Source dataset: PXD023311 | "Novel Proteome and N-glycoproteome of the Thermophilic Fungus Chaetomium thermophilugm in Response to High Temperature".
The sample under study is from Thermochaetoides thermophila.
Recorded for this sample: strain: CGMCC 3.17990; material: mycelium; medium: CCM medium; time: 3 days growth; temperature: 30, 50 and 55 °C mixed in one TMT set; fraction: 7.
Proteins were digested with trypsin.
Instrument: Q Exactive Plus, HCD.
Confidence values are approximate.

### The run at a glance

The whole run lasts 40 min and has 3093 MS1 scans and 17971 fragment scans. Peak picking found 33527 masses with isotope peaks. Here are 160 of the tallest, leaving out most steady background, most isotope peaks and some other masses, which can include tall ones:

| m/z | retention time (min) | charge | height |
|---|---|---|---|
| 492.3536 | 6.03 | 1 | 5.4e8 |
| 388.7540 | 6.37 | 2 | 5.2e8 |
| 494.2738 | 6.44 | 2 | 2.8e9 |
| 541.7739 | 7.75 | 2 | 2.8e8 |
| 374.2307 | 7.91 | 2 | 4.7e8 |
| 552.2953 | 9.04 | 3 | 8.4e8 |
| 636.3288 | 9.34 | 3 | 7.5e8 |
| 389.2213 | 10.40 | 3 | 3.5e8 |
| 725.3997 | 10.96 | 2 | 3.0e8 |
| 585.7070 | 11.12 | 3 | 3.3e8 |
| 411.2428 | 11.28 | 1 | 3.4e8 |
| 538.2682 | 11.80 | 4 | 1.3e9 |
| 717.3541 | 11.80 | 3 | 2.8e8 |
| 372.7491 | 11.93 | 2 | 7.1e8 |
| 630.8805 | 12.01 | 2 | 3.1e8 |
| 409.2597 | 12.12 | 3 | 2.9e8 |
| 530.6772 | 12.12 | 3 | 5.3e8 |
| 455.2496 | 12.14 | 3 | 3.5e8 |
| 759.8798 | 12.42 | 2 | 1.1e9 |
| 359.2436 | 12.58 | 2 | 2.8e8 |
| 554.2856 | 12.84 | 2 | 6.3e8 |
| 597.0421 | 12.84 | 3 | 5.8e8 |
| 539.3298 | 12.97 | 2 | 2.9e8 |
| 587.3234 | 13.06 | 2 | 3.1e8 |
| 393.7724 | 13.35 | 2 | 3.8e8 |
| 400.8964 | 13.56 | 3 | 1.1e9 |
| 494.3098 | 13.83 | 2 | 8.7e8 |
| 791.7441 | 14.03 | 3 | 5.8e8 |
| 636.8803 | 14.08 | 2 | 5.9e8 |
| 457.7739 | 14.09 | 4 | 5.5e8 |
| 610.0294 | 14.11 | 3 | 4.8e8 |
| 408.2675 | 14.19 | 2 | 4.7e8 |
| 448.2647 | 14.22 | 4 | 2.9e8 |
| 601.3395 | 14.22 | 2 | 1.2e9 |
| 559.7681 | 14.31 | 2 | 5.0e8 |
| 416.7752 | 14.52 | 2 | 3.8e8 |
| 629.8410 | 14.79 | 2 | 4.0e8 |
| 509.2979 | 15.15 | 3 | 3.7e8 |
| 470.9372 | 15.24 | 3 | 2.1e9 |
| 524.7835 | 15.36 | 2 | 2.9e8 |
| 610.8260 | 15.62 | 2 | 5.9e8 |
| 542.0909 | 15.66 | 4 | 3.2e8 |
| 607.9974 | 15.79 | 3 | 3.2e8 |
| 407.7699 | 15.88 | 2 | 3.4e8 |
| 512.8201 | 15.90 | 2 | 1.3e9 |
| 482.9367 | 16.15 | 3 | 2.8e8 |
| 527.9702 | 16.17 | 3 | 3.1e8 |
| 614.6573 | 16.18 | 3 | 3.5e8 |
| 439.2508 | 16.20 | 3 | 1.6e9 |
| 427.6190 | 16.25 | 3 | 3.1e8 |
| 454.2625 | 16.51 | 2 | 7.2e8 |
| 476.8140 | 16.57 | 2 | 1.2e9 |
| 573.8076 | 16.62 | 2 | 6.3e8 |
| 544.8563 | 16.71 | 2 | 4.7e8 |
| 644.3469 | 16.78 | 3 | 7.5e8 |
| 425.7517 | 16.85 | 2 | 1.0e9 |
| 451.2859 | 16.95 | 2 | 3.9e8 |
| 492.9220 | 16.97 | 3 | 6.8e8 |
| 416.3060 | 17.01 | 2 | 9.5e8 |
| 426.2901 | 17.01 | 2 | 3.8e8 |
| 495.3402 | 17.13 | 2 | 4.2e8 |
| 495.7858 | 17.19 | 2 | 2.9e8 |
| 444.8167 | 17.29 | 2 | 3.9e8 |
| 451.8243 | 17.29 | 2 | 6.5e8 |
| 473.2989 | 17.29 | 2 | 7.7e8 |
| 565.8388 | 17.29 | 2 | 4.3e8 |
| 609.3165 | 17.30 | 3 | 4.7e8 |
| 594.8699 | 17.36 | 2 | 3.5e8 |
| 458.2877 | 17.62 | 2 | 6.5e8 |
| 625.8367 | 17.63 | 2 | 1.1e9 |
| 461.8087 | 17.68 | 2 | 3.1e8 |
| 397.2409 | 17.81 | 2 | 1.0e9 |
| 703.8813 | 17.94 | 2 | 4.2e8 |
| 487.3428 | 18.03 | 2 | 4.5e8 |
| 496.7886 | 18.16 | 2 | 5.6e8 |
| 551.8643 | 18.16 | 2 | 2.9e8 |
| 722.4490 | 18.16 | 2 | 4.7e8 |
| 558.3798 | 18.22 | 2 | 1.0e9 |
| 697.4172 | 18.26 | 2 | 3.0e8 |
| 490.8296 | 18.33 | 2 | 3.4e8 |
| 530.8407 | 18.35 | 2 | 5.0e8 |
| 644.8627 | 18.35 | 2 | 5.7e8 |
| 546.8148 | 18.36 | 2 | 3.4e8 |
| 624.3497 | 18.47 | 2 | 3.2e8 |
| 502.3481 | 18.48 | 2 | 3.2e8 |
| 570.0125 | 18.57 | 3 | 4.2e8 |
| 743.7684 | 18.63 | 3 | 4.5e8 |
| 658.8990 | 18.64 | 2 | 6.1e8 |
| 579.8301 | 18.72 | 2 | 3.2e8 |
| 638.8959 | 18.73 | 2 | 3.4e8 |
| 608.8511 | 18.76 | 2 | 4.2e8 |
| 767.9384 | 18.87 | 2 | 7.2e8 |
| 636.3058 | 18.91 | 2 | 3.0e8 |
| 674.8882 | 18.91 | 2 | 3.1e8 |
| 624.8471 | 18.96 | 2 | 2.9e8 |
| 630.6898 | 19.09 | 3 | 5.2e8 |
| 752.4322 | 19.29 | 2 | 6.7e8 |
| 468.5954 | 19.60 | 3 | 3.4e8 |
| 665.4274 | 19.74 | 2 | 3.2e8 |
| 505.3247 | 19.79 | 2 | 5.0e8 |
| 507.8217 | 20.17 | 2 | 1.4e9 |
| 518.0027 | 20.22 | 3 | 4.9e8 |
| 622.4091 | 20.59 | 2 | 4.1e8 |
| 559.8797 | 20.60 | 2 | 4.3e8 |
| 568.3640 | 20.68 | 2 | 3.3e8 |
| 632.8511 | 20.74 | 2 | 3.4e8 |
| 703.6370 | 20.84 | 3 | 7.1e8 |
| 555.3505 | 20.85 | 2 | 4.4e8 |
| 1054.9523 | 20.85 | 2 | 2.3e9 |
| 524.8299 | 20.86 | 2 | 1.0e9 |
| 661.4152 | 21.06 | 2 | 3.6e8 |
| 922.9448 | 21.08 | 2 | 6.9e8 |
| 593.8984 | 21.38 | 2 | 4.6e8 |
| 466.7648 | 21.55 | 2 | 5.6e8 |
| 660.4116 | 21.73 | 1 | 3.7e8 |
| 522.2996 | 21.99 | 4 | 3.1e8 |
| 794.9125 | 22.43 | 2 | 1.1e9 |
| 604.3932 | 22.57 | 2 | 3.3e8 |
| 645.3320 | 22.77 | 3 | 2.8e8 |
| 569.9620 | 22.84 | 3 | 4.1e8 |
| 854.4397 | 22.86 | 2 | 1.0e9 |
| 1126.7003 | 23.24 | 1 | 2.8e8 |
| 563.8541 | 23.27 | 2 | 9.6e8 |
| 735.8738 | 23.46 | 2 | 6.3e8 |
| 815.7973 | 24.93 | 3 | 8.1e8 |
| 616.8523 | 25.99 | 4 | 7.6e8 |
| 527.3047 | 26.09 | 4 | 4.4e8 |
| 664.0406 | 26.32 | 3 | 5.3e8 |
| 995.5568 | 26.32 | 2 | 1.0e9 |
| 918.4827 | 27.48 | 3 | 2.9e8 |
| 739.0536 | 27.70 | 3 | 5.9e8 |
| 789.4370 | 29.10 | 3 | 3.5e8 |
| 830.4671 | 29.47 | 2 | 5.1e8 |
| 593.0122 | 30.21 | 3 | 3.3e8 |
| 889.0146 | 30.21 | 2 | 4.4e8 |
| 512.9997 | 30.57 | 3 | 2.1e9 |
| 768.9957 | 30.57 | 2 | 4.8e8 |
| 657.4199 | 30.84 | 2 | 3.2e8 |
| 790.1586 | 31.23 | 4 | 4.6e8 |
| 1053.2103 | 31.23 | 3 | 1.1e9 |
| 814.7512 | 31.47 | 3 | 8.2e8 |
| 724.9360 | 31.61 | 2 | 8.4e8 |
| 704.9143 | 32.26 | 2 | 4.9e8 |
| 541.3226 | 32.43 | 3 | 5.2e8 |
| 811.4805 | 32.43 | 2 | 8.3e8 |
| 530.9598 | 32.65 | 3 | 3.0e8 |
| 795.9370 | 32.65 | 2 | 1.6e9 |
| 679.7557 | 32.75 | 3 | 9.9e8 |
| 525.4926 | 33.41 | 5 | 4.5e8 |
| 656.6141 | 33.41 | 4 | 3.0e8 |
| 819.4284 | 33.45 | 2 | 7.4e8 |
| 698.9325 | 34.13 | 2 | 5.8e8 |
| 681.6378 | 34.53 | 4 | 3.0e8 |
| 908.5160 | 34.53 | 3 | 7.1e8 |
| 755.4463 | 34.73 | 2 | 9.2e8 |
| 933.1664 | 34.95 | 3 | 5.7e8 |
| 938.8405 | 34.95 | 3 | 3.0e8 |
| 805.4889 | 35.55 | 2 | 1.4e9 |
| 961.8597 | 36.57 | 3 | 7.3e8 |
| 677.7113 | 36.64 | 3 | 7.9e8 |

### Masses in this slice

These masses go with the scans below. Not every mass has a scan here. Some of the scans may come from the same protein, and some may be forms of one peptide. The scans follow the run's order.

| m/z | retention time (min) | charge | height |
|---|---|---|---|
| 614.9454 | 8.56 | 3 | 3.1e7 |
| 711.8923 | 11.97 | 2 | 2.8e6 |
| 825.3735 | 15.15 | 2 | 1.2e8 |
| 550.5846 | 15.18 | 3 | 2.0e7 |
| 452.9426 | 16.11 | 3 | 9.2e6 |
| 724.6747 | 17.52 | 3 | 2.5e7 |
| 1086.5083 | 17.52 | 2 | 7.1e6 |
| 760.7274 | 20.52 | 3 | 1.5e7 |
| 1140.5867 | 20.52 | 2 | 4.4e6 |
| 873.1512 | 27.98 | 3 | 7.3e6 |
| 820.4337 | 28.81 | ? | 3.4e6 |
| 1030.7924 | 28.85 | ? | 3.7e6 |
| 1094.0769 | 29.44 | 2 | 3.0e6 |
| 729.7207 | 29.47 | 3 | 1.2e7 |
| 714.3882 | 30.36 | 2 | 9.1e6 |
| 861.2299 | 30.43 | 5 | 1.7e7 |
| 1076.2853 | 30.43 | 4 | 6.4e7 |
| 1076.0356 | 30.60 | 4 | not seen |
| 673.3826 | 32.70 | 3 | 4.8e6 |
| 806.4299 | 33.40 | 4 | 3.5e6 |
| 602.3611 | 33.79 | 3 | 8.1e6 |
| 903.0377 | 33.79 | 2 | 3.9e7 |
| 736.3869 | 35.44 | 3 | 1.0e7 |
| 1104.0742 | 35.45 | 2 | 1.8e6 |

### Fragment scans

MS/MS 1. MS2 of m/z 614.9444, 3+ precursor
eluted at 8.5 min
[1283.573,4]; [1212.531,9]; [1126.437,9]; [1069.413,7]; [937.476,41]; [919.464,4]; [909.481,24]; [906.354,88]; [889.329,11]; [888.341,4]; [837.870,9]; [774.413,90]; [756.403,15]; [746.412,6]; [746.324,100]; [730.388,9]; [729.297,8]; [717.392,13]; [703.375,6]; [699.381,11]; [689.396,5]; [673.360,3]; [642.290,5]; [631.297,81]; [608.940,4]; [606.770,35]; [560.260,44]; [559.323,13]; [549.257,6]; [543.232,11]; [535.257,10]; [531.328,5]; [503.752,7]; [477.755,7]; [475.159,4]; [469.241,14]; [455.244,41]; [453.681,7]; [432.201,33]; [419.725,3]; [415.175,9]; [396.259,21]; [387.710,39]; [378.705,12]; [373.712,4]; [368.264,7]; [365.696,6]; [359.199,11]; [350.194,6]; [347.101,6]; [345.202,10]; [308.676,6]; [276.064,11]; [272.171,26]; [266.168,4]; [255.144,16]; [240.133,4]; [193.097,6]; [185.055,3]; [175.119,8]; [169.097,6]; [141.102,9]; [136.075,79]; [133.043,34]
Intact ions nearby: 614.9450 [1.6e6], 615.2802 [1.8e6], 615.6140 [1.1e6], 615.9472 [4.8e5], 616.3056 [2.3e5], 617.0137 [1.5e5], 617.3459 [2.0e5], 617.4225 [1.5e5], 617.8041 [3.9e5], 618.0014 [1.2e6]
Matches: unknown

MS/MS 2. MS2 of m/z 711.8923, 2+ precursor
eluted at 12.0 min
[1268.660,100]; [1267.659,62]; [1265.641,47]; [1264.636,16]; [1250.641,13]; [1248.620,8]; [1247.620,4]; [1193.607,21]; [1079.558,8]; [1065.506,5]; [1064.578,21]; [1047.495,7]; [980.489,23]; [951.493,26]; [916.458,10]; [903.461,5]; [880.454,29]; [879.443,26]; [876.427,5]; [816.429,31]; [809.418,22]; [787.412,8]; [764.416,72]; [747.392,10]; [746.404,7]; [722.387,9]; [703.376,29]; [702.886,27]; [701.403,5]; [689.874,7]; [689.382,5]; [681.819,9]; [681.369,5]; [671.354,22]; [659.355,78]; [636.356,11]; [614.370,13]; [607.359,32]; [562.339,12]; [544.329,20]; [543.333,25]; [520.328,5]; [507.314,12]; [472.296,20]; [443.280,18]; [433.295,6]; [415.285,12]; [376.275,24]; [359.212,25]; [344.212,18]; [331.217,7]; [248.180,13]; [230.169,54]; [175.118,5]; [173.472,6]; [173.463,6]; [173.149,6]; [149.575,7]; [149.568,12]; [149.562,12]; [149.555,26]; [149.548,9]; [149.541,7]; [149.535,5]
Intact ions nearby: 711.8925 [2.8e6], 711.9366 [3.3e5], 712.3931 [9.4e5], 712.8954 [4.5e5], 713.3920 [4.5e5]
Matches: {"[TMT6plex]-ELAASDSSGK[TMT6plex]": "99%"}
Annotated peaks: 230.169 whole tag, 331.217 a1, 359.212 b1, 376.275 y1, 415.285 y2-H2O, 433.295 y2, 472.296 b2, 520.328 y3, 543.333 b3, 607.359 y4, 614.370 b4, 701.403 b5, 702.886 precursor-H2O²⁺, 703.376 precursor-NH3²⁺, 722.387 y5, 809.418 y6, 816.429 b6, 880.454 y7, 903.461 b7, 951.493 y8, 1064.578 y9

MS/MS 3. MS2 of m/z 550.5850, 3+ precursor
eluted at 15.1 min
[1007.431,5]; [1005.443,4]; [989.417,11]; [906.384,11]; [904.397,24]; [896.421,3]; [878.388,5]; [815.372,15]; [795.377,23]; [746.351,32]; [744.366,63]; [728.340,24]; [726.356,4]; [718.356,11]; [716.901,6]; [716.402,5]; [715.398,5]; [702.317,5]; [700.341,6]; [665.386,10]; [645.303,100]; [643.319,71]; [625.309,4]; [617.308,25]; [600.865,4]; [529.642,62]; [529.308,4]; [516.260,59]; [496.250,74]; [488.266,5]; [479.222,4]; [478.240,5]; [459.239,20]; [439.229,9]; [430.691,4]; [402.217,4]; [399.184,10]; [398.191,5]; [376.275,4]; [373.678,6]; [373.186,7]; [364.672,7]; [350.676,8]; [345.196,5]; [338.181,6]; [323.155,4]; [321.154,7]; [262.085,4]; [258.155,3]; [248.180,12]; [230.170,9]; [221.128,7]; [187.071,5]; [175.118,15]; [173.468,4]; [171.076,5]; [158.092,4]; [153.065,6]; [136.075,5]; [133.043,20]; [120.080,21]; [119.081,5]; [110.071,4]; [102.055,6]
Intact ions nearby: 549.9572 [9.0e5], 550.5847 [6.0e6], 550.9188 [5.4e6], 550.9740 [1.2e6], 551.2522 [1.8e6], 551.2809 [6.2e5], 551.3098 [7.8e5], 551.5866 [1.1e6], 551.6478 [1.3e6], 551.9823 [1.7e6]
Matches: {"[TMT6plex]-N[Deamidated]GGGETC[Carbamidomethyl]TFGTYR": "99%"}
Annotated peaks: 102.055 imm. E, 120.080 imm. F, 133.043 imm. C(cam), 136.075 imm. Y, 158.092 y1-NH3, 175.118 y1, 187.071 int. GE, 230.170 whole tag, 262.085 int. TC[Carbamidomethyl], 321.154 y2-NH3, 338.181 y2, 345.196 b1, 402.217 b2, 439.229 y3, 459.239 b3, 478.240 y4-H2O, 479.222 y4-NH3, 488.266 a4, 496.250 y4, 516.260 b4, 617.308 a5, 625.309 y5-H2O, 643.319 y5, 645.303 b5, 718.356 a6, 726.356 y6-H2O, 728.340 b6-H2O, 744.366 y6, 746.351 b6, 878.388 a7, 904.397 y7, 906.384 b7, 989.417 b8-H2O, 1005.443 y8, 1007.431 b8

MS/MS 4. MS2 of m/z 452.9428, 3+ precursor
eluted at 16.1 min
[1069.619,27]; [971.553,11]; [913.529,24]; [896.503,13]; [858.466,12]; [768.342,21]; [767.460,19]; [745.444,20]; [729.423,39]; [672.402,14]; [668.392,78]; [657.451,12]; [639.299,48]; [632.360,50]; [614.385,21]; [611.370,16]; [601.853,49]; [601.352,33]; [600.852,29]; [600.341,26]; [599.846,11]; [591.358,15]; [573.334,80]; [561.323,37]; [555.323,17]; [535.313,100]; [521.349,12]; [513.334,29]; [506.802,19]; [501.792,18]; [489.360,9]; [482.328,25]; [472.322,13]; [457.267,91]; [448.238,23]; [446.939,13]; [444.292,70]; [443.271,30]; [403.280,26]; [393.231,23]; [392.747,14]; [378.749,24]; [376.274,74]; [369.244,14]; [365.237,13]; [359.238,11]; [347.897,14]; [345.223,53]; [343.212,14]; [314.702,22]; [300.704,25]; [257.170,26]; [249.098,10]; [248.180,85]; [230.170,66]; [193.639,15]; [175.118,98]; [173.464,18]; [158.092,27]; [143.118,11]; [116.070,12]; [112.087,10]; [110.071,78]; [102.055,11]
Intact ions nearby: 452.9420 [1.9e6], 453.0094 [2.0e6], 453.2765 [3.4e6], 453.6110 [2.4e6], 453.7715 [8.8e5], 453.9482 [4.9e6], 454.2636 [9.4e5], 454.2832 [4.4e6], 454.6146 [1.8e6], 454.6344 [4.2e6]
Matches: {"[TMT6plex]-RLEGVEVGIR": "99%"}
Annotated peaks: 102.055 imm. E, 112.087 imm. R-NH3, 158.092 y1-NH3, 175.118 y1, 193.639 b1²⁺, 230.170 whole tag, 314.702 b3²⁺, 343.212 b4²⁺, 345.223 y3, 392.747 b5²⁺, 444.292 y4, 446.939 precursor-H2O³⁺, 457.267 b6²⁺, 482.328 b2-NH3, 506.802 b7²⁺, 535.313 b8²⁺, 555.323 y5-H2O, 573.334 y5, 611.370 b3-NH3, 668.392 b4-NH3, 672.402 y6, 729.423 y7, 767.460 b5-NH3, 858.466 y8, 896.503 b6-NH3, 913.529 b6, 971.553 y9, 1069.619 b8

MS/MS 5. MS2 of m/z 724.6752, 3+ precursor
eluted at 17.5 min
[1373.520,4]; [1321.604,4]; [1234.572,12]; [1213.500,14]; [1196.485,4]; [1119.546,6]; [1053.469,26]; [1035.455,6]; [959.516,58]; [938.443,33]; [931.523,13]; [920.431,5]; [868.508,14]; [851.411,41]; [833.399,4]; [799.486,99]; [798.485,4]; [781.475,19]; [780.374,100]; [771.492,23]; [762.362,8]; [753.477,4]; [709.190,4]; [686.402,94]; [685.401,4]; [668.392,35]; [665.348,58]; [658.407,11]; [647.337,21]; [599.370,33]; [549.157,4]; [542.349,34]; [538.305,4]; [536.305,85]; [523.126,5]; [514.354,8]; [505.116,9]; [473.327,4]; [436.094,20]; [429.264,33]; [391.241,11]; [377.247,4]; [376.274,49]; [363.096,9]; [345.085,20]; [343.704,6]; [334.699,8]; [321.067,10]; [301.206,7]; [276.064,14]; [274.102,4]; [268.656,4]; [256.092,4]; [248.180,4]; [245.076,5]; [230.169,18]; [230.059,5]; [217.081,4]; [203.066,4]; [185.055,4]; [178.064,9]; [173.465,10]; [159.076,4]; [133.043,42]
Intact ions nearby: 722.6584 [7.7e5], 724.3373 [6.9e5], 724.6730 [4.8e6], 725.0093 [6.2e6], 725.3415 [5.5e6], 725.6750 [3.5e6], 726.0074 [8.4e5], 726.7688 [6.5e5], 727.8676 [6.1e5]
Matches: {"[TMT6plex]-AQIGSLC[Carbamidomethyl]C[Carbamidomethyl]DSADEC[Carbamidomethyl]K[TMT6plex]": "99%"}
Annotated peaks: 133.043 imm. C(cam), 159.076 int. SA, 185.055 int. DS-H2O, 203.066 int. DS, 217.081 int. DE-CO, 230.169 whole tag, 245.076 int. DE, 256.092 int. DSA-H2O, 268.656 y2²⁺, 274.102 int. DSA, 276.064 int. C[Carbamidomethyl]D, 301.206 b1, 321.067 int. C[Carbamidomethyl]C[Carbamidomethyl], 345.085 int. C[Carbamidomethyl]DS-H2O, 363.096 int. C[Carbamidomethyl]DS, 376.274 y1, 429.264 b2, 436.094 int. C[Carbamidomethyl]C[Carbamidomethyl]D, 514.354 a3, 523.126 int. C[Carbamidomethyl]C[Carbamidomethyl]DS, 536.305 y2, 542.349 b3, 599.370 b4, 647.337 y3-H2O, 658.407 a5, 665.348 y3, 668.392 b5-H2O, 686.402 b5, 762.362 y4-H2O, 771.492 a6, 780.374 y4, 781.475 b6-H2O, 799.486 b6, 833.399 y5-H2O, 851.411 y5, 920.431 y6-H2O, 931.523 a7, 938.443 y6, 959.516 b7, 1035.455 y7-H2O, 1053.469 y7, 1119.546 b8, 1213.500 y8, 1234.572 b9, 1321.604 b10, 1373.520 y9

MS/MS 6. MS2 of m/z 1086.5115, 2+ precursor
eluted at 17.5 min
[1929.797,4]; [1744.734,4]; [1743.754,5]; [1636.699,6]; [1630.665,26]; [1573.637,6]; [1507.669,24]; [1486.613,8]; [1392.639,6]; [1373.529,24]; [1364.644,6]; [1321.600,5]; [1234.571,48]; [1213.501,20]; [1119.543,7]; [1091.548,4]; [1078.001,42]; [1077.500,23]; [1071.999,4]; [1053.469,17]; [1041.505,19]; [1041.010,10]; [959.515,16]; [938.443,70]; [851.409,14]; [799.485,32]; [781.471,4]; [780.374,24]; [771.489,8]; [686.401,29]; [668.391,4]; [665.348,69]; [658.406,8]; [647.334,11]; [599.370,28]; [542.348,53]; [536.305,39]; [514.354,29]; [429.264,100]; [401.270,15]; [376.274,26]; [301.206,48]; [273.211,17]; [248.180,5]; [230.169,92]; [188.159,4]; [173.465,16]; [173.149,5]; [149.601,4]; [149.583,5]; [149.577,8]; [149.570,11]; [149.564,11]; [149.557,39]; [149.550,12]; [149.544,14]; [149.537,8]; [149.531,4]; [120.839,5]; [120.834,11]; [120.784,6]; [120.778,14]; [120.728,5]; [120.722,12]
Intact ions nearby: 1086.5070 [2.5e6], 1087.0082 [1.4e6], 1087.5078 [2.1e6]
Same neutral mass as scan 5, at another charge and at about the same time. Recurring here: that scan's y2, y3, y4, y5, y6, y7, y8 and y9.
Matches: {"[TMT6plex]-AQIGSLC[Carbamidomethyl]C[Carbamidomethyl]DSADEC[Carbamidomethyl]K[TMT6plex]": "99%"}
Annotated peaks: 230.169 whole tag, 273.211 a1, 301.206 b1, 376.274 y1, 401.270 a2, 429.264 b2, 514.354 a3, 536.305 y2, 542.348 b3, 599.370 b4, 647.334 y3-H2O, 658.406 a5, 665.348 y3, 668.391 b5-H2O, 686.401 b5, 771.489 a6, 780.374 y4, 781.471 b6-H2O, 799.485 b6, 851.409 y5, 938.443 y6, 959.515 b7, 1053.469 y7, 1077.500 precursor-H2O²⁺, 1078.001 precursor-NH3²⁺, 1091.548 a8, 1119.543 b8, 1213.501 y8, 1234.571 b9, 1321.600 b10, 1364.644 a11, 1373.529 y9, 1392.639 b11, 1486.613 y10, 1507.669 b12, 1573.637 y11, 1630.665 y12, 1636.699 b13, 1743.754 y13

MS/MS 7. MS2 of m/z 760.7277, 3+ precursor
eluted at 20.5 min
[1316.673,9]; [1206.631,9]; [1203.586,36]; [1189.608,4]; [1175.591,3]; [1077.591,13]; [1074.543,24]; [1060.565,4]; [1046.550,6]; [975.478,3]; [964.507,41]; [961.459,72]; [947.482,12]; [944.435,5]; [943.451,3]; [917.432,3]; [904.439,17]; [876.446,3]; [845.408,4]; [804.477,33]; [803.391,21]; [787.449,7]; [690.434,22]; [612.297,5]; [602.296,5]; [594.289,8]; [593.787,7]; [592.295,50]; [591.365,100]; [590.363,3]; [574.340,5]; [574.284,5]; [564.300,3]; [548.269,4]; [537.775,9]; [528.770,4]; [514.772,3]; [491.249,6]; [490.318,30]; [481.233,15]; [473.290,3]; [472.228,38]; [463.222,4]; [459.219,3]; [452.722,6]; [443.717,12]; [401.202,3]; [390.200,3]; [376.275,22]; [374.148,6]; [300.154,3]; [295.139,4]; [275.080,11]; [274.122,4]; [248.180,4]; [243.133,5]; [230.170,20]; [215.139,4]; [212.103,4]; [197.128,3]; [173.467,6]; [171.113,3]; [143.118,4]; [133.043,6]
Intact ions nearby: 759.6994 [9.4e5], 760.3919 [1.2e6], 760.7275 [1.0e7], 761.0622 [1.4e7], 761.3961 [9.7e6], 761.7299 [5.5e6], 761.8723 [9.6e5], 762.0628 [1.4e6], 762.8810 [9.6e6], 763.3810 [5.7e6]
Matches: {"[TMT6plex]-C[Carbamidomethyl]TTPNTGIEIC[Carbamidomethyl]NVTNK[TMT6plex]": "99%"}
Annotated peaks: 133.043 imm. C(cam), 143.118 int. GI-CO, 171.113 int. GI, 212.103 int. PN, 215.139 int. IE-CO, 230.170 whole tag, 243.133 int. IE, 274.122 int. IC[Carbamidomethyl], 275.080 int. C[Carbamidomethyl]N, 300.154 int. TTP, 374.148 int. C[Carbamidomethyl]NV, 376.275 y1, 390.200 b1, 401.202 int. TGIE, 473.290 y2-NH3, 490.318 y2, 491.249 b2, 564.300 a3, 574.284 b3-H2O, 574.340 y3-NH3, 591.365 y3, 592.295 b3, 612.297 int. PNTGIE, 690.434 y4, 787.449 y5-NH3, 803.391 b5, 804.477 y5, 876.446 a6, 904.439 b6, 943.451 b7-H2O, 944.435 b7-NH3, 947.482 y6-NH3, 961.459 b7, 964.507 y6, 1046.550 a8, 1060.565 y7-NH3, 1074.543 b8, 1077.591 y7, 1175.591 a9, 1189.608 y8-NH3, 1203.586 b9, 1206.631 y8, 1316.673 b10

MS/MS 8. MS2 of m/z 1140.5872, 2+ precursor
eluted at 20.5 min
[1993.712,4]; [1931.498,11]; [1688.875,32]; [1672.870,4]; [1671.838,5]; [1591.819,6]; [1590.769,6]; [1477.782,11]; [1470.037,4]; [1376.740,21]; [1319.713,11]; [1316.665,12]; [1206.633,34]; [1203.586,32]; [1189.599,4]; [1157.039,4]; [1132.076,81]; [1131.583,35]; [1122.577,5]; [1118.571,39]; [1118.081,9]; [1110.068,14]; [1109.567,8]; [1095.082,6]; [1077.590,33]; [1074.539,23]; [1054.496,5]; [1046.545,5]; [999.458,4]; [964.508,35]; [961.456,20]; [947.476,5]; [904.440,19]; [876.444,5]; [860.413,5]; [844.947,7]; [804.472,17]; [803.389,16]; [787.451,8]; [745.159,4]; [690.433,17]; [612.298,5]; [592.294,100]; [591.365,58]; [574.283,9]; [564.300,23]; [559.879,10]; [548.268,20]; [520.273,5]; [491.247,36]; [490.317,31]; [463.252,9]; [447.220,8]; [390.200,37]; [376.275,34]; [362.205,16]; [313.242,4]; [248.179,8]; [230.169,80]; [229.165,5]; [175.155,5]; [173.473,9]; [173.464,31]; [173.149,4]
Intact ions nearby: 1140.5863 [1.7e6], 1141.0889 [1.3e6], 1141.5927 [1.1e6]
Same neutral mass as scan 7, in a different charge state and at about the same time. Recurring here: that scan's y1, y2, y3, y4, y5, y6, y7 and y8.
Matches: {"[TMT6plex]-C[Carbamidomethyl]TTPNTGIEIC[Carbamidomethyl]NVTNK[TMT6plex]": "99%"}
Annotated peaks: 230.169 whole tag, 362.205 a1, 376.275 y1, 390.200 b1, 463.252 a2, 490.317 y2, 491.247 b2, 564.300 a3, 574.283 b3-H2O, 591.365 y3, 592.294 b3, 612.298 int. PNTGIE, 690.433 y4, 787.451 y5-NH3, 803.389 b5, 804.472 y5, 844.947 y13²⁺, 876.444 a6, 904.440 b6, 947.476 y6-NH3, 961.456 b7, 964.508 y6, 1046.545 a8, 1074.539 b8, 1077.590 y7, 1131.583 precursor-H2O²⁺, 1132.076 precursor-NH3²⁺, 1189.599 y8-NH3, 1203.586 b9, 1206.633 y8, 1316.665 b10, 1319.713 y9, 1376.740 y10, 1477.782 y11, 1591.819 y12, 1671.838 y13-NH3, 1688.875 y13

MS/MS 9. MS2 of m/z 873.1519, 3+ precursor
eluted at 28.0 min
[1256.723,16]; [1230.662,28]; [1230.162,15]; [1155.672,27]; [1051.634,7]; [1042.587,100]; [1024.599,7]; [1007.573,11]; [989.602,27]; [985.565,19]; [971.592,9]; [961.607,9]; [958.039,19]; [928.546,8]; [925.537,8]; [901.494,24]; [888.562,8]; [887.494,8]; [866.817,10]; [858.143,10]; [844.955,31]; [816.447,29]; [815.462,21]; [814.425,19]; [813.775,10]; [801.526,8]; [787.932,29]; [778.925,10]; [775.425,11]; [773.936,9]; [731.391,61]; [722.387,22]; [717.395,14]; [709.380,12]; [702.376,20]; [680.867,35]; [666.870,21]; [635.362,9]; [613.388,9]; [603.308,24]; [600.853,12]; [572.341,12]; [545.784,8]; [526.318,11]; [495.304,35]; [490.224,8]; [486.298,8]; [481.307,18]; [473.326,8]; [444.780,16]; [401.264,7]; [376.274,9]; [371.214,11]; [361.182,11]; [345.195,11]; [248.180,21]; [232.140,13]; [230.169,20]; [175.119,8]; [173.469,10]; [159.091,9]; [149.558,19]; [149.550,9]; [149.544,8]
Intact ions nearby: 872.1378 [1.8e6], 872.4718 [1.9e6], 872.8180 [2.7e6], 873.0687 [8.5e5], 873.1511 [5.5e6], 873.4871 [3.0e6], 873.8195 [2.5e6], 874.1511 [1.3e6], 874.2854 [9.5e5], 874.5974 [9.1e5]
Matches: {"[TMT6plex]-DK[TMT6plex]VSTPGGC[Carbamidomethyl]TIGGLLVLEEGR with an M+1 precursor": "99%"}
Annotated peaks: 175.119 y1, 230.169 whole tag, 232.140 y2, 345.195 b1, 361.182 y3, 401.264 b3²⁺, 444.780 b4²⁺, 486.298 b5-H2O²⁺, 490.224 y4, 495.304 b5²⁺, 572.341 b7²⁺, 600.853 b8²⁺, 603.308 y5, 680.867 b9²⁺, 702.376 y6, 722.387 b10-H2O²⁺, 731.391 b10²⁺, 778.925 b11-H2O²⁺, 787.932 b11²⁺, 801.526 b3, 814.425 y16²⁺, 815.462 y7, 816.447 b12²⁺, 844.955 b13²⁺, 866.817 precursor-H2O³⁺, 901.494 b14²⁺, 928.546 y8, 958.039 b15²⁺, 961.607 a5, 971.592 b5-H2O, 985.565 y9, 989.602 b5, 1007.573 b16²⁺, 1042.587 y10, 1155.672 y11, 1256.723 y12

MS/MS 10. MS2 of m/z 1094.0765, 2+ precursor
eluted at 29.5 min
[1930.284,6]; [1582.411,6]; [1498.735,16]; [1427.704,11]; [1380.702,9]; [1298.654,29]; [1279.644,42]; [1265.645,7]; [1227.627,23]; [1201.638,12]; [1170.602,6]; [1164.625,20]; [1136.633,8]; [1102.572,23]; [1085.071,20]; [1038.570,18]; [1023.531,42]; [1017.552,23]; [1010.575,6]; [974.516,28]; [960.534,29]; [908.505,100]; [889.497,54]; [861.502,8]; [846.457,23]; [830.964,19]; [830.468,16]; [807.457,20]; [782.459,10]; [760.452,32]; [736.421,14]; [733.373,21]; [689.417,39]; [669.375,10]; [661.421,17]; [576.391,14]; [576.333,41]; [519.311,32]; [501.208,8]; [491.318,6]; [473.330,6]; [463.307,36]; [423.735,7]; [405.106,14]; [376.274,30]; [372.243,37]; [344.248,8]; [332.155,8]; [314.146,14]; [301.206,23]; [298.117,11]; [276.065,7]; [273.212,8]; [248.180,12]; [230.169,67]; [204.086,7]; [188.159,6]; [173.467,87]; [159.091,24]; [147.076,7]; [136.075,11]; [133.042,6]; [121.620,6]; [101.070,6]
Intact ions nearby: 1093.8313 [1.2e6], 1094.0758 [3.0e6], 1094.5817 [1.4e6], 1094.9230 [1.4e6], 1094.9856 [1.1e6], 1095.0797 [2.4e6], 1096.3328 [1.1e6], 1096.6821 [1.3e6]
Matches: {"[TMT6plex]-AAFGLAEAGFN[Deamidated]TAC[Carbamidomethyl]ISK[TMT6plex]": "99%"}
Annotated peaks: 133.042 imm. C(cam), 230.169 whole tag, 273.212 a1, 301.206 b1, 344.248 a2, 372.243 b2, 376.274 y1, 463.307 y2, 491.318 a3, 519.311 b3, 576.333 b4, 576.391 y3, 661.421 a5, 689.417 b5, 736.421 y4, 760.452 b6, 807.457 y5, 861.502 a7, 889.497 b7, 908.505 y6, 960.534 b8, 1017.552 b9, 1023.531 y7, 1085.071 precursor-H2O²⁺, 1136.633 a10, 1164.625 b10, 1170.602 y8, 1227.627 y9, 1279.644 b11, 1298.654 y10, 1380.702 b12, 1427.704 y11, 1498.735 y12

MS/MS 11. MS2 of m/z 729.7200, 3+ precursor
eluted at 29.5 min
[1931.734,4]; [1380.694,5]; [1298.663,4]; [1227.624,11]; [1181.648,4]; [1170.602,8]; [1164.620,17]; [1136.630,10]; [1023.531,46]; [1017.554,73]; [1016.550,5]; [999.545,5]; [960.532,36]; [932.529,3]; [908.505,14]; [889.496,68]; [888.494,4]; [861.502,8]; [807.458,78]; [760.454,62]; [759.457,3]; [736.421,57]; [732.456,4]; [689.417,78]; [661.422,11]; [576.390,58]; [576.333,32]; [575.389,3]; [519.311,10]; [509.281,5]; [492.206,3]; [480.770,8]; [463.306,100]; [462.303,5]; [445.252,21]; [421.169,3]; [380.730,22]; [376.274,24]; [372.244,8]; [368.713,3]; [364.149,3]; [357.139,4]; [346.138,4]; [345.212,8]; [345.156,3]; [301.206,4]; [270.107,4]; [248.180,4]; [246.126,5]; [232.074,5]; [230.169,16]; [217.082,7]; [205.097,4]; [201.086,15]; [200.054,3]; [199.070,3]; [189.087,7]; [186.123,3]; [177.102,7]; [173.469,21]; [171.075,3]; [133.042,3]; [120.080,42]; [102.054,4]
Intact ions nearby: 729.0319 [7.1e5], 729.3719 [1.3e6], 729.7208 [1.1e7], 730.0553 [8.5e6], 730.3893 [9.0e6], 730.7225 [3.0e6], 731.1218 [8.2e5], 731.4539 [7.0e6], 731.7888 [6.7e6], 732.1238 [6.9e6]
Same neutral mass as scan 10, at another charge and at about the same time. The peaks in common include scan 10's y3, y4, y5, y6, y7, y8, y9 and y10.
Matches: {"[TMT6plex]-AAFGLAEAGFN[Deamidated]TAC[Carbamidomethyl]ISK[TMT6plex]": "99%"}
Annotated peaks: 102.054 imm. E, 120.080 imm. F, 133.042 imm. C(cam), 177.102 int. FG-CO, 189.087 int. N[Deamidated]T-CO, 199.070 int. N[Deamidated]T-H2O, 201.086 int. AE, 205.097 int. FG, 217.082 int. N[Deamidated]T, 230.169 whole tag, 232.074 int. AC[Carbamidomethyl], 301.206 b1, 345.156 int. AC[Carbamidomethyl]I, 346.138 int. FN[Deamidated]T-H2O, 364.149 int. FN[Deamidated]T, 368.713 y4²⁺, 372.244 b2, 376.274 y1, 421.169 int. GFN[Deamidated]T, 463.306 y2, 519.311 b3, 576.333 b4, 576.390 y3, 661.422 a5, 689.417 b5, 732.456 a6, 736.421 y4, 760.454 b6, 807.458 y5, 861.502 a7, 889.496 b7, 908.505 y6, 960.532 b8, 999.545 b9-H2O, 1017.554 b9, 1023.531 y7, 1136.630 a10, 1164.620 b10, 1170.602 y8, 1227.624 y9, 1298.663 y10, 1380.694 b12

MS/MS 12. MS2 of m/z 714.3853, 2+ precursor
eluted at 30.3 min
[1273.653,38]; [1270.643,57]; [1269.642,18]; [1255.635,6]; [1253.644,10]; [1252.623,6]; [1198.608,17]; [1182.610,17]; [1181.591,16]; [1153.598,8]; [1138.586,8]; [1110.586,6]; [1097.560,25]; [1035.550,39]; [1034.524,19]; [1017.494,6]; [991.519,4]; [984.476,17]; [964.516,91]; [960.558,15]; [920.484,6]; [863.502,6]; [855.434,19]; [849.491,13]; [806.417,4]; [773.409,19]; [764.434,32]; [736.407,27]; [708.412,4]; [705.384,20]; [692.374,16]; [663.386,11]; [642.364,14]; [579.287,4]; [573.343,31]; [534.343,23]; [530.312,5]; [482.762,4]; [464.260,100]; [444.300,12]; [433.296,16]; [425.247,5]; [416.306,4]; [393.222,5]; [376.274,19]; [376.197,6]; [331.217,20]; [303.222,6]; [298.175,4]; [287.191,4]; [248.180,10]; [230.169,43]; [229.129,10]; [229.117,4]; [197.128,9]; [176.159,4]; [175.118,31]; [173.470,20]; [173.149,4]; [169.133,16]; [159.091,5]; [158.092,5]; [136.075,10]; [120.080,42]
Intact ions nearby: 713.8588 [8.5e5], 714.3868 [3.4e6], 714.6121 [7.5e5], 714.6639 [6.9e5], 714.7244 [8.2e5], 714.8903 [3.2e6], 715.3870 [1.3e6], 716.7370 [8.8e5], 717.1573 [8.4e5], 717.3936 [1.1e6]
Matches: {"[TMT6plex]-TLEYLDAFAR": "99%"}
Annotated peaks: 120.080 imm. F, 136.075 imm. Y, 158.092 y1-NH3, 175.118 y1, 229.117 int. LD, 229.129 y2-NH3, 230.169 whole tag, 303.222 a1, 331.217 b1, 376.197 y3-NH3, 393.222 y3, 416.306 a2, 444.300 b2, 464.260 y4, 573.343 b3, 579.287 y5, 692.374 y6, 705.384 precursor-H2O²⁺, 708.412 a4, 736.407 b4, 849.491 b5, 855.434 y7, 964.516 b6, 984.476 y8, 1035.550 b7, 1097.560 y9

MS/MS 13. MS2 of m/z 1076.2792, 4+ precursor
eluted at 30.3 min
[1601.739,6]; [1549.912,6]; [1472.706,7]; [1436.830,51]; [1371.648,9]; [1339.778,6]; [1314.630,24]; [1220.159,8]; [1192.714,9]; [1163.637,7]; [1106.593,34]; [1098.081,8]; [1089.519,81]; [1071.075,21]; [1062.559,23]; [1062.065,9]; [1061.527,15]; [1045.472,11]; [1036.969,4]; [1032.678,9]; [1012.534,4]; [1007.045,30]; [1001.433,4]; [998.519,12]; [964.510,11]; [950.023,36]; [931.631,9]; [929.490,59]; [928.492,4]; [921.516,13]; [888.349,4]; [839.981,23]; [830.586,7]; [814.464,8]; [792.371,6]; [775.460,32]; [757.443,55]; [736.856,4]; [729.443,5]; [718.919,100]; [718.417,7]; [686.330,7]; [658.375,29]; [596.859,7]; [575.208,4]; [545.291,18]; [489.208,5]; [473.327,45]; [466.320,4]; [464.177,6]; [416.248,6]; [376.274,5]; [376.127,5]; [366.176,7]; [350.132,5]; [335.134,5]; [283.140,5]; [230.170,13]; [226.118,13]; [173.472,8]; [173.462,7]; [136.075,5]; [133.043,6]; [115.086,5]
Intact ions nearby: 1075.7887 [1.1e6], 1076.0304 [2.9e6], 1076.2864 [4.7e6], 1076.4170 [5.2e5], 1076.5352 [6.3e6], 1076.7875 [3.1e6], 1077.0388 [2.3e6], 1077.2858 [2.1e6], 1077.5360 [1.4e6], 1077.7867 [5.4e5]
Matches: {"[TMT6plex]-WELVGDC[Carbamidomethyl]PQGTEC[Carbamidomethyl]TNLAQNGYELPFC[Carbamidomethyl]TTK[TMT6plex]PK[TMT6plex] with an M+1 precursor": "55%", "[TMT6plex]-WELVGDC[Carbamidomethyl]PQGTEC[Carbamidomethyl]TN[Deamidated]LAQNGYELPFC[Carbamidomethyl]TTK[TMT6plex]PK[TMT6plex]": "30%"}
Annotated peaks for the first candidate: 133.043 imm. C(cam), 136.075 imm. Y, 226.118 int. PQ, 230.170 whole tag, 283.140 int. PQG, 335.134 int. NGY, 350.132 int. GYE, 376.127 int. C[Carbamidomethyl]TN, 376.274 y1, 416.248 b1, 464.177 int. NGYE, 466.320 y4²⁺, 473.327 y2, 489.208 int. C[Carbamidomethyl]TNL, 545.291 b2, 596.859 y6²⁺, 658.375 b3, 718.919 y8²⁺, 729.443 a4, 757.443 b4, 775.460 y9²⁺, 814.464 b5, 830.586 y3, 839.981 y10²⁺, 921.516 y11²⁺, 929.490 b6, 931.631 y4, 950.023 y12²⁺, 964.510 int. PFC[Carbamidomethyl]TTK[TMT6plex], 1007.045 y13²⁺, 1032.678 y5, 1061.527 a7, 1062.065 y14-H2O²⁺, 1062.559 y14-NH3²⁺, 1071.075 y14²⁺, 1089.519 b7, 1098.081 y15-NH3²⁺, 1106.593 y15²⁺, 1192.714 y6, 1220.159 y17²⁺, 1314.630 b9, 1339.778 y7, 1371.648 b10, 1436.830 y8, 1472.706 b11, 1549.912 y9, 1601.739 b12

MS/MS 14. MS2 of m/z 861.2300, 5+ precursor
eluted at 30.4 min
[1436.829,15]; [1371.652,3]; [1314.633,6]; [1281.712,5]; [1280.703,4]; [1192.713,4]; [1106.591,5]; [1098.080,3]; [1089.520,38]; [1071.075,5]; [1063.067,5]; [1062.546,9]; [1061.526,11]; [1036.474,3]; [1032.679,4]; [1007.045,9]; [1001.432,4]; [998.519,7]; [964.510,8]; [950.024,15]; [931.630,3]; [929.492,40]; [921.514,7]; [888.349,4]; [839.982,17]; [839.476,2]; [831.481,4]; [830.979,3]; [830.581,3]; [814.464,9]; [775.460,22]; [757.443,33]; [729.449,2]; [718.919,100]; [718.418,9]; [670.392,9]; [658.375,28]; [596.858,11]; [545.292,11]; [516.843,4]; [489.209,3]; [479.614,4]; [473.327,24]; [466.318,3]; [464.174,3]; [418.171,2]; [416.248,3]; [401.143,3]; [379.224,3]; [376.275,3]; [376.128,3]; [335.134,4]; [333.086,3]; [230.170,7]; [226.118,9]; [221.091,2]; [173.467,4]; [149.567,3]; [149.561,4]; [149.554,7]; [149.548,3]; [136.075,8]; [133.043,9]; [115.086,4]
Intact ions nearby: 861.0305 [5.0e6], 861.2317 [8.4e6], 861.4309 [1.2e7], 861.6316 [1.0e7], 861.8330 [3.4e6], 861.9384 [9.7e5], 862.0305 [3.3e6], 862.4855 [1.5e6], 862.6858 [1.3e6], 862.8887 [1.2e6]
Matches: {"[TMT6plex]-WELVGDC[Carbamidomethyl]PQGTEC[Carbamidomethyl]TNLAQNGYELPFC[Carbamidomethyl]TTK[TMT6plex]PK[TMT6plex] with an M+1 precursor": "95%"}
Annotated peaks: 133.043 imm. C(cam), 136.075 imm. Y, 221.091 int. GY, 226.118 int. PQ, 230.170 whole tag, 333.086 int. GDC[Carbamidomethyl], 335.134 int. NGY, 376.128 int. C[Carbamidomethyl]TN, 376.275 y1, 416.248 b1, 464.174 int. NGYE, 466.318 y4²⁺, 473.327 y2, 479.614 y8³⁺, 489.209 int. C[Carbamidomethyl]TNL, 516.843 y5²⁺, 545.292 b2, 596.858 y6²⁺, 658.375 b3, 670.392 y7²⁺, 718.919 y8²⁺, 729.449 a4, 757.443 b4, 775.460 y9²⁺, 814.464 b5, 830.581 y3, 830.979 y10-H2O²⁺, 831.481 y10-H2O²⁺ isotope, 839.982 y10²⁺, 921.514 y11²⁺, 929.492 b6, 931.630 y4, 950.024 y12²⁺, 964.510 int. PFC[Carbamidomethyl]TTK[TMT6plex], 1007.045 y13²⁺, 1032.679 y5, 1061.526 a7, 1071.075 y14²⁺, 1089.520 b7, 1098.080 y15-NH3²⁺, 1106.591 y15²⁺, 1192.713 y6, 1314.633 b9, 1371.652 b10, 1436.829 y8

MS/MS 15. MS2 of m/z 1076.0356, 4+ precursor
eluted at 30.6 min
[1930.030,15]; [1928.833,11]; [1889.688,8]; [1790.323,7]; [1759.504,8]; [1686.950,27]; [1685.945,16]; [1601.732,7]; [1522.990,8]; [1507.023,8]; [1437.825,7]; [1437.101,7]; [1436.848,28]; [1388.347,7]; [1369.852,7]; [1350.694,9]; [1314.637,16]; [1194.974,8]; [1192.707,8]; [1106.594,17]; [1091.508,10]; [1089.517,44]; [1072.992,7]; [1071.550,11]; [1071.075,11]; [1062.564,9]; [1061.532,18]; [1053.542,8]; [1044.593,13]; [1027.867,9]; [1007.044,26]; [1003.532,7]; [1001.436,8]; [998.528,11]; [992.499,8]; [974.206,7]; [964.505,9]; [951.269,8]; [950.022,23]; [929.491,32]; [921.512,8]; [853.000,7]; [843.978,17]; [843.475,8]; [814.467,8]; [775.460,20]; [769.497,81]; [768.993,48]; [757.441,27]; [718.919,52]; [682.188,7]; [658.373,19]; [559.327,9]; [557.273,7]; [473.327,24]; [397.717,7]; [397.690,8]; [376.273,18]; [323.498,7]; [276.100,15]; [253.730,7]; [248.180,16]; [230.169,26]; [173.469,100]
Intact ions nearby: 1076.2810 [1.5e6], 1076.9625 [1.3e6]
Matches: {"[TMT6plex]-WELVGDC[Carbamidomethyl]PQGTEC[Carbamidomethyl]TNLAQNGYELPFC[Carbamidomethyl]TTK[TMT6plex]PK[TMT6plex]": "99%"}
Annotated peaks: 230.169 whole tag, 376.273 y1, 473.327 y2, 658.373 b3, 718.919 y8²⁺, 757.441 b4, 775.460 y9²⁺, 814.467 b5, 921.512 y11²⁺, 929.491 b6, 950.022 y12²⁺, 964.505 int. PFC[Carbamidomethyl]TTK[TMT6plex], 998.528 y13-NH3²⁺, 1007.044 y13²⁺, 1061.532 a7, 1062.564 y14-NH3²⁺, 1071.075 y14²⁺, 1071.550 y24³⁺, 1089.517 b7, 1106.594 y15²⁺, 1192.707 y6, 1314.637 b9, 1350.694 y19²⁺, 1601.732 b12

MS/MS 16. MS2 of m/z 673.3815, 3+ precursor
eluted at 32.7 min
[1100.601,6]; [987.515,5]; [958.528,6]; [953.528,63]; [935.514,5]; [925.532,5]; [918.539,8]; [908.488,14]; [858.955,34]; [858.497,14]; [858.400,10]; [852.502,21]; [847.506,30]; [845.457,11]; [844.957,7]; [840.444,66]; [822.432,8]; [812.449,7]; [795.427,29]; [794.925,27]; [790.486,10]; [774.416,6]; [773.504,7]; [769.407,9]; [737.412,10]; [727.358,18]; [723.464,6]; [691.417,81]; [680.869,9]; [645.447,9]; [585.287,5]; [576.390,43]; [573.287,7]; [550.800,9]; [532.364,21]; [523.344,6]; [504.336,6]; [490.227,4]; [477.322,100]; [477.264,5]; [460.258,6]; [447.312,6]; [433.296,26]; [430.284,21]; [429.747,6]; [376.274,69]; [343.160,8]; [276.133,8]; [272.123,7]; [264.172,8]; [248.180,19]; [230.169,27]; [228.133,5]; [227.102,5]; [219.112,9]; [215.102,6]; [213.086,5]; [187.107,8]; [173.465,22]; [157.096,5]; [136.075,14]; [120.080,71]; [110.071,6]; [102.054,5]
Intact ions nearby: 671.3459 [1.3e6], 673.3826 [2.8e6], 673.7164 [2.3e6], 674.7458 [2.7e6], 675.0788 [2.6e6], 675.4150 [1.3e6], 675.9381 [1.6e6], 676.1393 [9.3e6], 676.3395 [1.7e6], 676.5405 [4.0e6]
Matches: {"LPGISETAAIFAGVDVTK[TMT6plex]": "99%"}
Annotated peaks: 102.054 imm. E, 120.080 imm. F, 157.096 int. GV, 187.107 int. VD-CO, 215.102 int. VD, 219.112 int. FA, 228.133 int. AGV, 230.169 whole tag, 272.123 int. GVD, 276.133 int. FAG, 343.160 int. AGVD, 376.274 y1, 477.322 y2, 576.390 y3, 585.287 int. PGISET, 691.417 y4, 769.407 b8, 790.486 y5, 812.449 a9, 822.432 b9-H2O, 840.444 b9, 847.506 y6, 918.539 y7, 925.532 a10, 935.514 b10-H2O, 953.528 b10, 1100.601 b11

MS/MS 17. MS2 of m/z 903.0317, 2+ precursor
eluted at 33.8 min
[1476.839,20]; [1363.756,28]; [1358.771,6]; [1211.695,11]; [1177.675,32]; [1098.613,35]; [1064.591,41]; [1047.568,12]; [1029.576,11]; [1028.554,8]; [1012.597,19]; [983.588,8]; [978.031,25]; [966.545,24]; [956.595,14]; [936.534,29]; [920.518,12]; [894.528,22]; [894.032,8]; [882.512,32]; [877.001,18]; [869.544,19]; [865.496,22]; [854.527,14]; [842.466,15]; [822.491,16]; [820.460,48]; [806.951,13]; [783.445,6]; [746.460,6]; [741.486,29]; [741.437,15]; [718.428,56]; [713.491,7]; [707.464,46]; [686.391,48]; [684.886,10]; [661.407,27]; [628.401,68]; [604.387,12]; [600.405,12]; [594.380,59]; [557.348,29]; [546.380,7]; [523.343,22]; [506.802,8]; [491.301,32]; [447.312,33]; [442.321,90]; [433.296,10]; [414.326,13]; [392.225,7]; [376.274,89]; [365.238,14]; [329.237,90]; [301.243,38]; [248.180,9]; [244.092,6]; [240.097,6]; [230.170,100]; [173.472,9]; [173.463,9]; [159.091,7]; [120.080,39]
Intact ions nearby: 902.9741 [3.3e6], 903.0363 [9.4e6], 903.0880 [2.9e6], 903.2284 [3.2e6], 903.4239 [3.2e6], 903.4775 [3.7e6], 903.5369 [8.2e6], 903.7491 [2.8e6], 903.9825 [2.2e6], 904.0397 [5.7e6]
Matches: {"[TMT6plex]-VIWIQNDLFAK[TMT6plex]": "90%"}
Annotated peaks: 120.080 imm. F, 159.091 imm. W, 230.170 whole tag, 301.243 a1, 329.237 b1, 376.274 y1, 414.326 a2, 442.321 b2, 447.312 y2, 594.380 y3, 600.405 a3, 628.401 b3, 707.464 y4, 713.491 a4, 741.486 b4, 822.491 y5, 869.544 b5, 894.032 precursor-H2O²⁺, 894.528 precursor-NH3²⁺, 936.534 y6, 983.588 b6, 1047.568 y7-NH3, 1064.591 y7, 1098.613 b7, 1177.675 y8, 1211.695 b8, 1358.771 b9, 1363.756 y9, 1476.839 y10

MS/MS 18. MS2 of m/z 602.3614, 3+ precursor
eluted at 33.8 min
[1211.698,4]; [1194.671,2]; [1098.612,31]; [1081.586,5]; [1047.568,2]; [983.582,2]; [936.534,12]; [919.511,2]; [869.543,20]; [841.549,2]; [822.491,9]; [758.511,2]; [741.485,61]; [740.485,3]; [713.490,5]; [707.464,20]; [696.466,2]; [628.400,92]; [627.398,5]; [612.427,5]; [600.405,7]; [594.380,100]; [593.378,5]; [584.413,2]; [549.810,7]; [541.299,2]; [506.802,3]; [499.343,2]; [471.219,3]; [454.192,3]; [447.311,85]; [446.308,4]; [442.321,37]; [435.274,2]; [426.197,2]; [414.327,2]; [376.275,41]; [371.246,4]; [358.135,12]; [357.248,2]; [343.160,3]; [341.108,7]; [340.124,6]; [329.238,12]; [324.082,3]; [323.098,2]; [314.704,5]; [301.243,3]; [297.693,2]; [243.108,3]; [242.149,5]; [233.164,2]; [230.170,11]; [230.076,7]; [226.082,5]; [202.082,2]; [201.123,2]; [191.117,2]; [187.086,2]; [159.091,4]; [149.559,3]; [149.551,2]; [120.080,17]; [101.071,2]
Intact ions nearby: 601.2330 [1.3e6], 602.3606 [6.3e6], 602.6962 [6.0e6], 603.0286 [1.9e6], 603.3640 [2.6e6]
Same neutral mass as scan 17, in a different charge state and at about the same time. Recurring here: that scan's b7, b8, y1, y2, y3, y4, y5 and y6.
Matches: {"[TMT6plex]-VIWIQNDLFAK[TMT6plex]": "99%"}
Annotated peaks: 101.071 imm. Q, 120.080 imm. F, 159.091 imm. W, 202.082 int. ND-CO, 230.076 int. ND, 230.170 whole tag, 242.149 int. IQ, 243.108 int. QN, 297.693 y3²⁺, 301.243 a1, 329.238 b1, 343.160 int. NDL, 358.135 int. QND, 376.275 y1, 414.327 a2, 442.321 b2, 447.311 y2, 471.219 int. IQND, 594.380 y3, 600.405 a3, 628.400 b3, 707.464 y4, 713.490 a4, 741.485 b4, 822.491 y5, 841.549 a5, 869.543 b5, 919.511 y6-NH3, 936.534 y6, 983.582 b6, 1047.568 y7-NH3, 1081.586 b7-NH3, 1098.612 b7, 1194.671 b8-NH3, 1211.698 b8

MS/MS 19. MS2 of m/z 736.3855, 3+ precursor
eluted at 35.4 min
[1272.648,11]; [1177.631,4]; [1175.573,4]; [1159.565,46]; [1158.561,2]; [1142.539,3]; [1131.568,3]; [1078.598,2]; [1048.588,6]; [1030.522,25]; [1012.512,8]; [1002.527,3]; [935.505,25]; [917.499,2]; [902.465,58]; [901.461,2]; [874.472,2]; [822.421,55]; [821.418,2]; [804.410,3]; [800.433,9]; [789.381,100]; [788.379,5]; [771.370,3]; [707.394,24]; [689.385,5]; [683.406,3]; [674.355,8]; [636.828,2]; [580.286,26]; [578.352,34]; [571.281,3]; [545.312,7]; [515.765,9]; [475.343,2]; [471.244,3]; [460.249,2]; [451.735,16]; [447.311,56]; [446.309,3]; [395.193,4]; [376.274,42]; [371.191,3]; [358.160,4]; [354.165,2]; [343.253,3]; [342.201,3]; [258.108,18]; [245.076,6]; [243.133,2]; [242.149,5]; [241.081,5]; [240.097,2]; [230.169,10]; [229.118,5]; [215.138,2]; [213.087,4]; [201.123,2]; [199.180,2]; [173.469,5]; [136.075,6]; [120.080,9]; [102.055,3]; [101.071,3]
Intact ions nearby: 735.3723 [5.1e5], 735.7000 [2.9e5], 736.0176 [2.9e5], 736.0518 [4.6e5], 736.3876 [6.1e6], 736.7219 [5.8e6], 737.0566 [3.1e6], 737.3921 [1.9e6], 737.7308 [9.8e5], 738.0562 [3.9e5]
Matches: {"[TMT6plex]-ISDEDLQELLDEMAK[TMT6plex]": "99%"}
Annotated peaks: 101.071 imm. Q, 102.055 imm. E, 201.123 int. DL-CO, 215.138 int. EL-CO, 229.118 int. DL, 230.169 whole tag, 240.097 int. QE-H2O, 242.149 int. LQ, 243.133 int. EL, 245.076 int. DE, 258.108 int. QE, 342.201 int. LLD, 343.253 b1, 358.160 int. EDL, 371.191 int. LQE, 376.274 y1, 447.311 y2, 471.244 int. ELLD, 545.312 b3, 578.352 y3, 674.355 b4, 689.385 y4-H2O, 707.394 y4, 771.370 b5-H2O, 789.381 b5, 804.410 y5-H2O, 822.421 y5, 874.472 a6, 902.465 b6, 917.499 y6-H2O, 935.505 y6, 1002.527 a7, 1012.512 b7-H2O, 1030.522 b7, 1048.588 y7, 1131.568 a8, 1142.539 b8-NH3, 1159.565 b8, 1177.631 y8, 1272.648 b9

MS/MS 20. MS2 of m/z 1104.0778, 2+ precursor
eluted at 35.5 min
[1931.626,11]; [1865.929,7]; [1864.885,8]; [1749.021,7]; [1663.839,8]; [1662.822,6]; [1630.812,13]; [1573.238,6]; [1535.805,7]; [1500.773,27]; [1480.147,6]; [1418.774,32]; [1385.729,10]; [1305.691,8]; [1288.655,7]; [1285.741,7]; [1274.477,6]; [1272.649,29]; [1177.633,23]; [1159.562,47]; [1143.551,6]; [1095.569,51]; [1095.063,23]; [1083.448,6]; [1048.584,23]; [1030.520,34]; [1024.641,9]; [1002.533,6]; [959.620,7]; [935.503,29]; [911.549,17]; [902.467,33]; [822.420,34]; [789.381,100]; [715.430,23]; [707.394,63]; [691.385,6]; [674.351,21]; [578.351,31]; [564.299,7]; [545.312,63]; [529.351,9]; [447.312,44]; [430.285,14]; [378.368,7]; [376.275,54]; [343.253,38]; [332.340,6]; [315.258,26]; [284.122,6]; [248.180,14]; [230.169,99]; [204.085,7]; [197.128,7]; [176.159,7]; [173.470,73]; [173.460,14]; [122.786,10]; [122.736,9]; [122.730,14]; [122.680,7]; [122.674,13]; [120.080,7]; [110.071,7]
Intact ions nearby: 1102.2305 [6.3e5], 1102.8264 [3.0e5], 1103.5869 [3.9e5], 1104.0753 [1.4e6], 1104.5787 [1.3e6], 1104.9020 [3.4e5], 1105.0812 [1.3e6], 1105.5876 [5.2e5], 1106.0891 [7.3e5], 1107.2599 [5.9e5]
The same neutral mass as scan 19, at another charge and at about the same time. The peaks in common include that scan's y1, y2, y3, y4, y5, y6, y7 and y8.
Matches: {"[TMT6plex]-ISDEDLQELLDEMAK[TMT6plex]": "99%"}
Annotated peaks: 230.169 whole tag, 315.258 a1, 343.253 b1, 376.275 y1, 430.285 b2, 447.312 y2, 545.312 b3, 578.351 y3, 674.351 b4, 707.394 y4, 789.381 b5, 822.420 y5, 902.467 b6, 935.503 y6, 1002.533 a7, 1030.520 b7, 1048.584 y7, 1095.063 precursor-H2O²⁺, 1095.569 precursor-NH3²⁺, 1159.562 b8, 1177.633 y8, 1272.649 b9, 1288.655 y9-NH3, 1305.691 y9, 1385.729 b10, 1418.774 y10, 1500.773 b11, 1662.822 y12, 1663.839 y12 isotope, 1864.885 y14

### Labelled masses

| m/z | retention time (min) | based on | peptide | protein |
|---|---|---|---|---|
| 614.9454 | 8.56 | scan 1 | no label | - |
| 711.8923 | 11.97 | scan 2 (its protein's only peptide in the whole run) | [TMT6plex]-ELAASDSSGK[TMT6plex] | chitinase (G0S1A4) (rests on one peptide) |
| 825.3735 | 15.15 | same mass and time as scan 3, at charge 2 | [TMT6plex]-N[Deamidated]GGGETC[Carbamidomethyl]TFGTYR | C3H1-type domain-containing protein (G0S2U2) |
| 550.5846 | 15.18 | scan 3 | [TMT6plex]-N[Deamidated]GGGETC[Carbamidomethyl]TFGTYR | C3H1-type domain-containing protein (G0S2U2) |
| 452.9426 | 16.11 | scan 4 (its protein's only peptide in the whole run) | [TMT6plex]-RLEGVEVGIR | Nuclear distribution protein (G0S0M7) (rests on one peptide) |
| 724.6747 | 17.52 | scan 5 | [TMT6plex]-AQIGSLC[Carbamidomethyl]C[Carbamidomethyl]DSADEC[Carbamidomethyl]K[TMT6plex] | RNA polymerase Rpb4/RPC9 core domain-containing protein (G0S0I8) |
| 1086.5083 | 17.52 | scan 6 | [TMT6plex]-AQIGSLC[Carbamidomethyl]C[Carbamidomethyl]DSADEC[Carbamidomethyl]K[TMT6plex] | RNA polymerase Rpb4/RPC9 core domain-containing protein (G0S0I8) |
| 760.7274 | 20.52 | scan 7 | [TMT6plex]-C[Carbamidomethyl]TTPNTGIEIC[Carbamidomethyl]NVTNK[TMT6plex] | C3H1-type domain-containing protein (G0S2U2) |
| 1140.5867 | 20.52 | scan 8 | [TMT6plex]-C[Carbamidomethyl]TTPNTGIEIC[Carbamidomethyl]NVTNK[TMT6plex] | C3H1-type domain-containing protein (G0S2U2) |
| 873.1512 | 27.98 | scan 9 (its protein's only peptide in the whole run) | [TMT6plex]-DK[TMT6plex]VSTPGGC[Carbamidomethyl]TIGGLLVLEEGR with an M+1 precursor | Pyrroline-5-carboxylate reductase (G0SHE9) (rests on one peptide) |
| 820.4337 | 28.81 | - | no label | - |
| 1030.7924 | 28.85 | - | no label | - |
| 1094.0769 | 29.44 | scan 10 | [TMT6plex]-AAFGLAEAGFN[Deamidated]TAC[Carbamidomethyl]ISK[TMT6plex] | Succinate dehydrogenase [ubiquinone] flavoprotein subunit, mitochondrial (G0SCP6) |
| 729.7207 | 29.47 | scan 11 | [TMT6plex]-AAFGLAEAGFN[Deamidated]TAC[Carbamidomethyl]ISK[TMT6plex] | Succinate dehydrogenase [ubiquinone] flavoprotein subunit, mitochondrial (G0SCP6) |
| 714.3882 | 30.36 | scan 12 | [TMT6plex]-TLEYLDAFAR | RNA polymerase Rpb4/RPC9 core domain-containing protein (G0S0I8) |
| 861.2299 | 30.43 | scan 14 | [TMT6plex]-WELVGDC[Carbamidomethyl]PQGTEC[Carbamidomethyl]TNLAQNGYELPFC[Carbamidomethyl]TTK[TMT6plex]PK[TMT6plex] with an M+1 precursor | C3H1-type domain-containing protein (G0S2U2) |
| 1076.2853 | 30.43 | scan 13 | [TMT6plex]-WELVGDC[Carbamidomethyl]PQGTEC[Carbamidomethyl]TNLAQNGYELPFC[Carbamidomethyl]TTK[TMT6plex]PK[TMT6plex] with an M+1 precursor (uncertain) | C3H1-type domain-containing protein (G0S2U2) |
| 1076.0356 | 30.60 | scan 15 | [TMT6plex]-WELVGDC[Carbamidomethyl]PQGTEC[Carbamidomethyl]TNLAQNGYELPFC[Carbamidomethyl]TTK[TMT6plex]PK[TMT6plex] | C3H1-type domain-containing protein (G0S2U2) |
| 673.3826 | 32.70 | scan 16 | LPGISETAAIFAGVDVTK[TMT6plex] | Succinate dehydrogenase [ubiquinone] flavoprotein subunit, mitochondrial (G0SCP6) |
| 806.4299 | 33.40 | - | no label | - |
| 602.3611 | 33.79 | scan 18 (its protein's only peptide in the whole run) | [TMT6plex]-VIWIQNDLFAK[TMT6plex] | Globin-sensor domain-containing protein (G0RZQ1) (rests on one peptide) |
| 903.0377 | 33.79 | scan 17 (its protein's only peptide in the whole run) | [TMT6plex]-VIWIQNDLFAK[TMT6plex] | Globin-sensor domain-containing protein (G0RZQ1) (rests on one peptide) |
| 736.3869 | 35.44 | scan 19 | [TMT6plex]-ISDEDLQELLDEMAK[TMT6plex] | RNA polymerase Rpb4/RPC9 core domain-containing protein (G0S0I8) |
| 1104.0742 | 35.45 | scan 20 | [TMT6plex]-ISDEDLQELLDEMAK[TMT6plex] | RNA polymerase Rpb4/RPC9 core domain-containing protein (G0S0I8) |

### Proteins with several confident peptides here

- Scans 3, 7, 8, 13, 14 and 15: 3 peptides of C3H1-type domain-containing protein (CTHT_0018490, G0S2U2, Chaetomium thermophilum). These scans cover residues 31-90 of its 162 residues.
- Scans 5, 6, 12, 19 and 20: 3 peptides of RNA polymerase Rpb4/RPC9 core domain-containing protein (CTHT_0010170, G0S0I8, Chaetomium thermophilum). These scans cover residues 70-79, 105-119 and 129-143 of its 147 residues.
- Scans 10, 11 and 16: 2 peptides of Succinate dehydrogenase [ubiquinone] flavoprotein subunit, mitochondrial (CTHT_0057970, G0SCP6, Chaetomium thermophilum). These scans cover residues 77-93 and 381-398 of its 649 residues.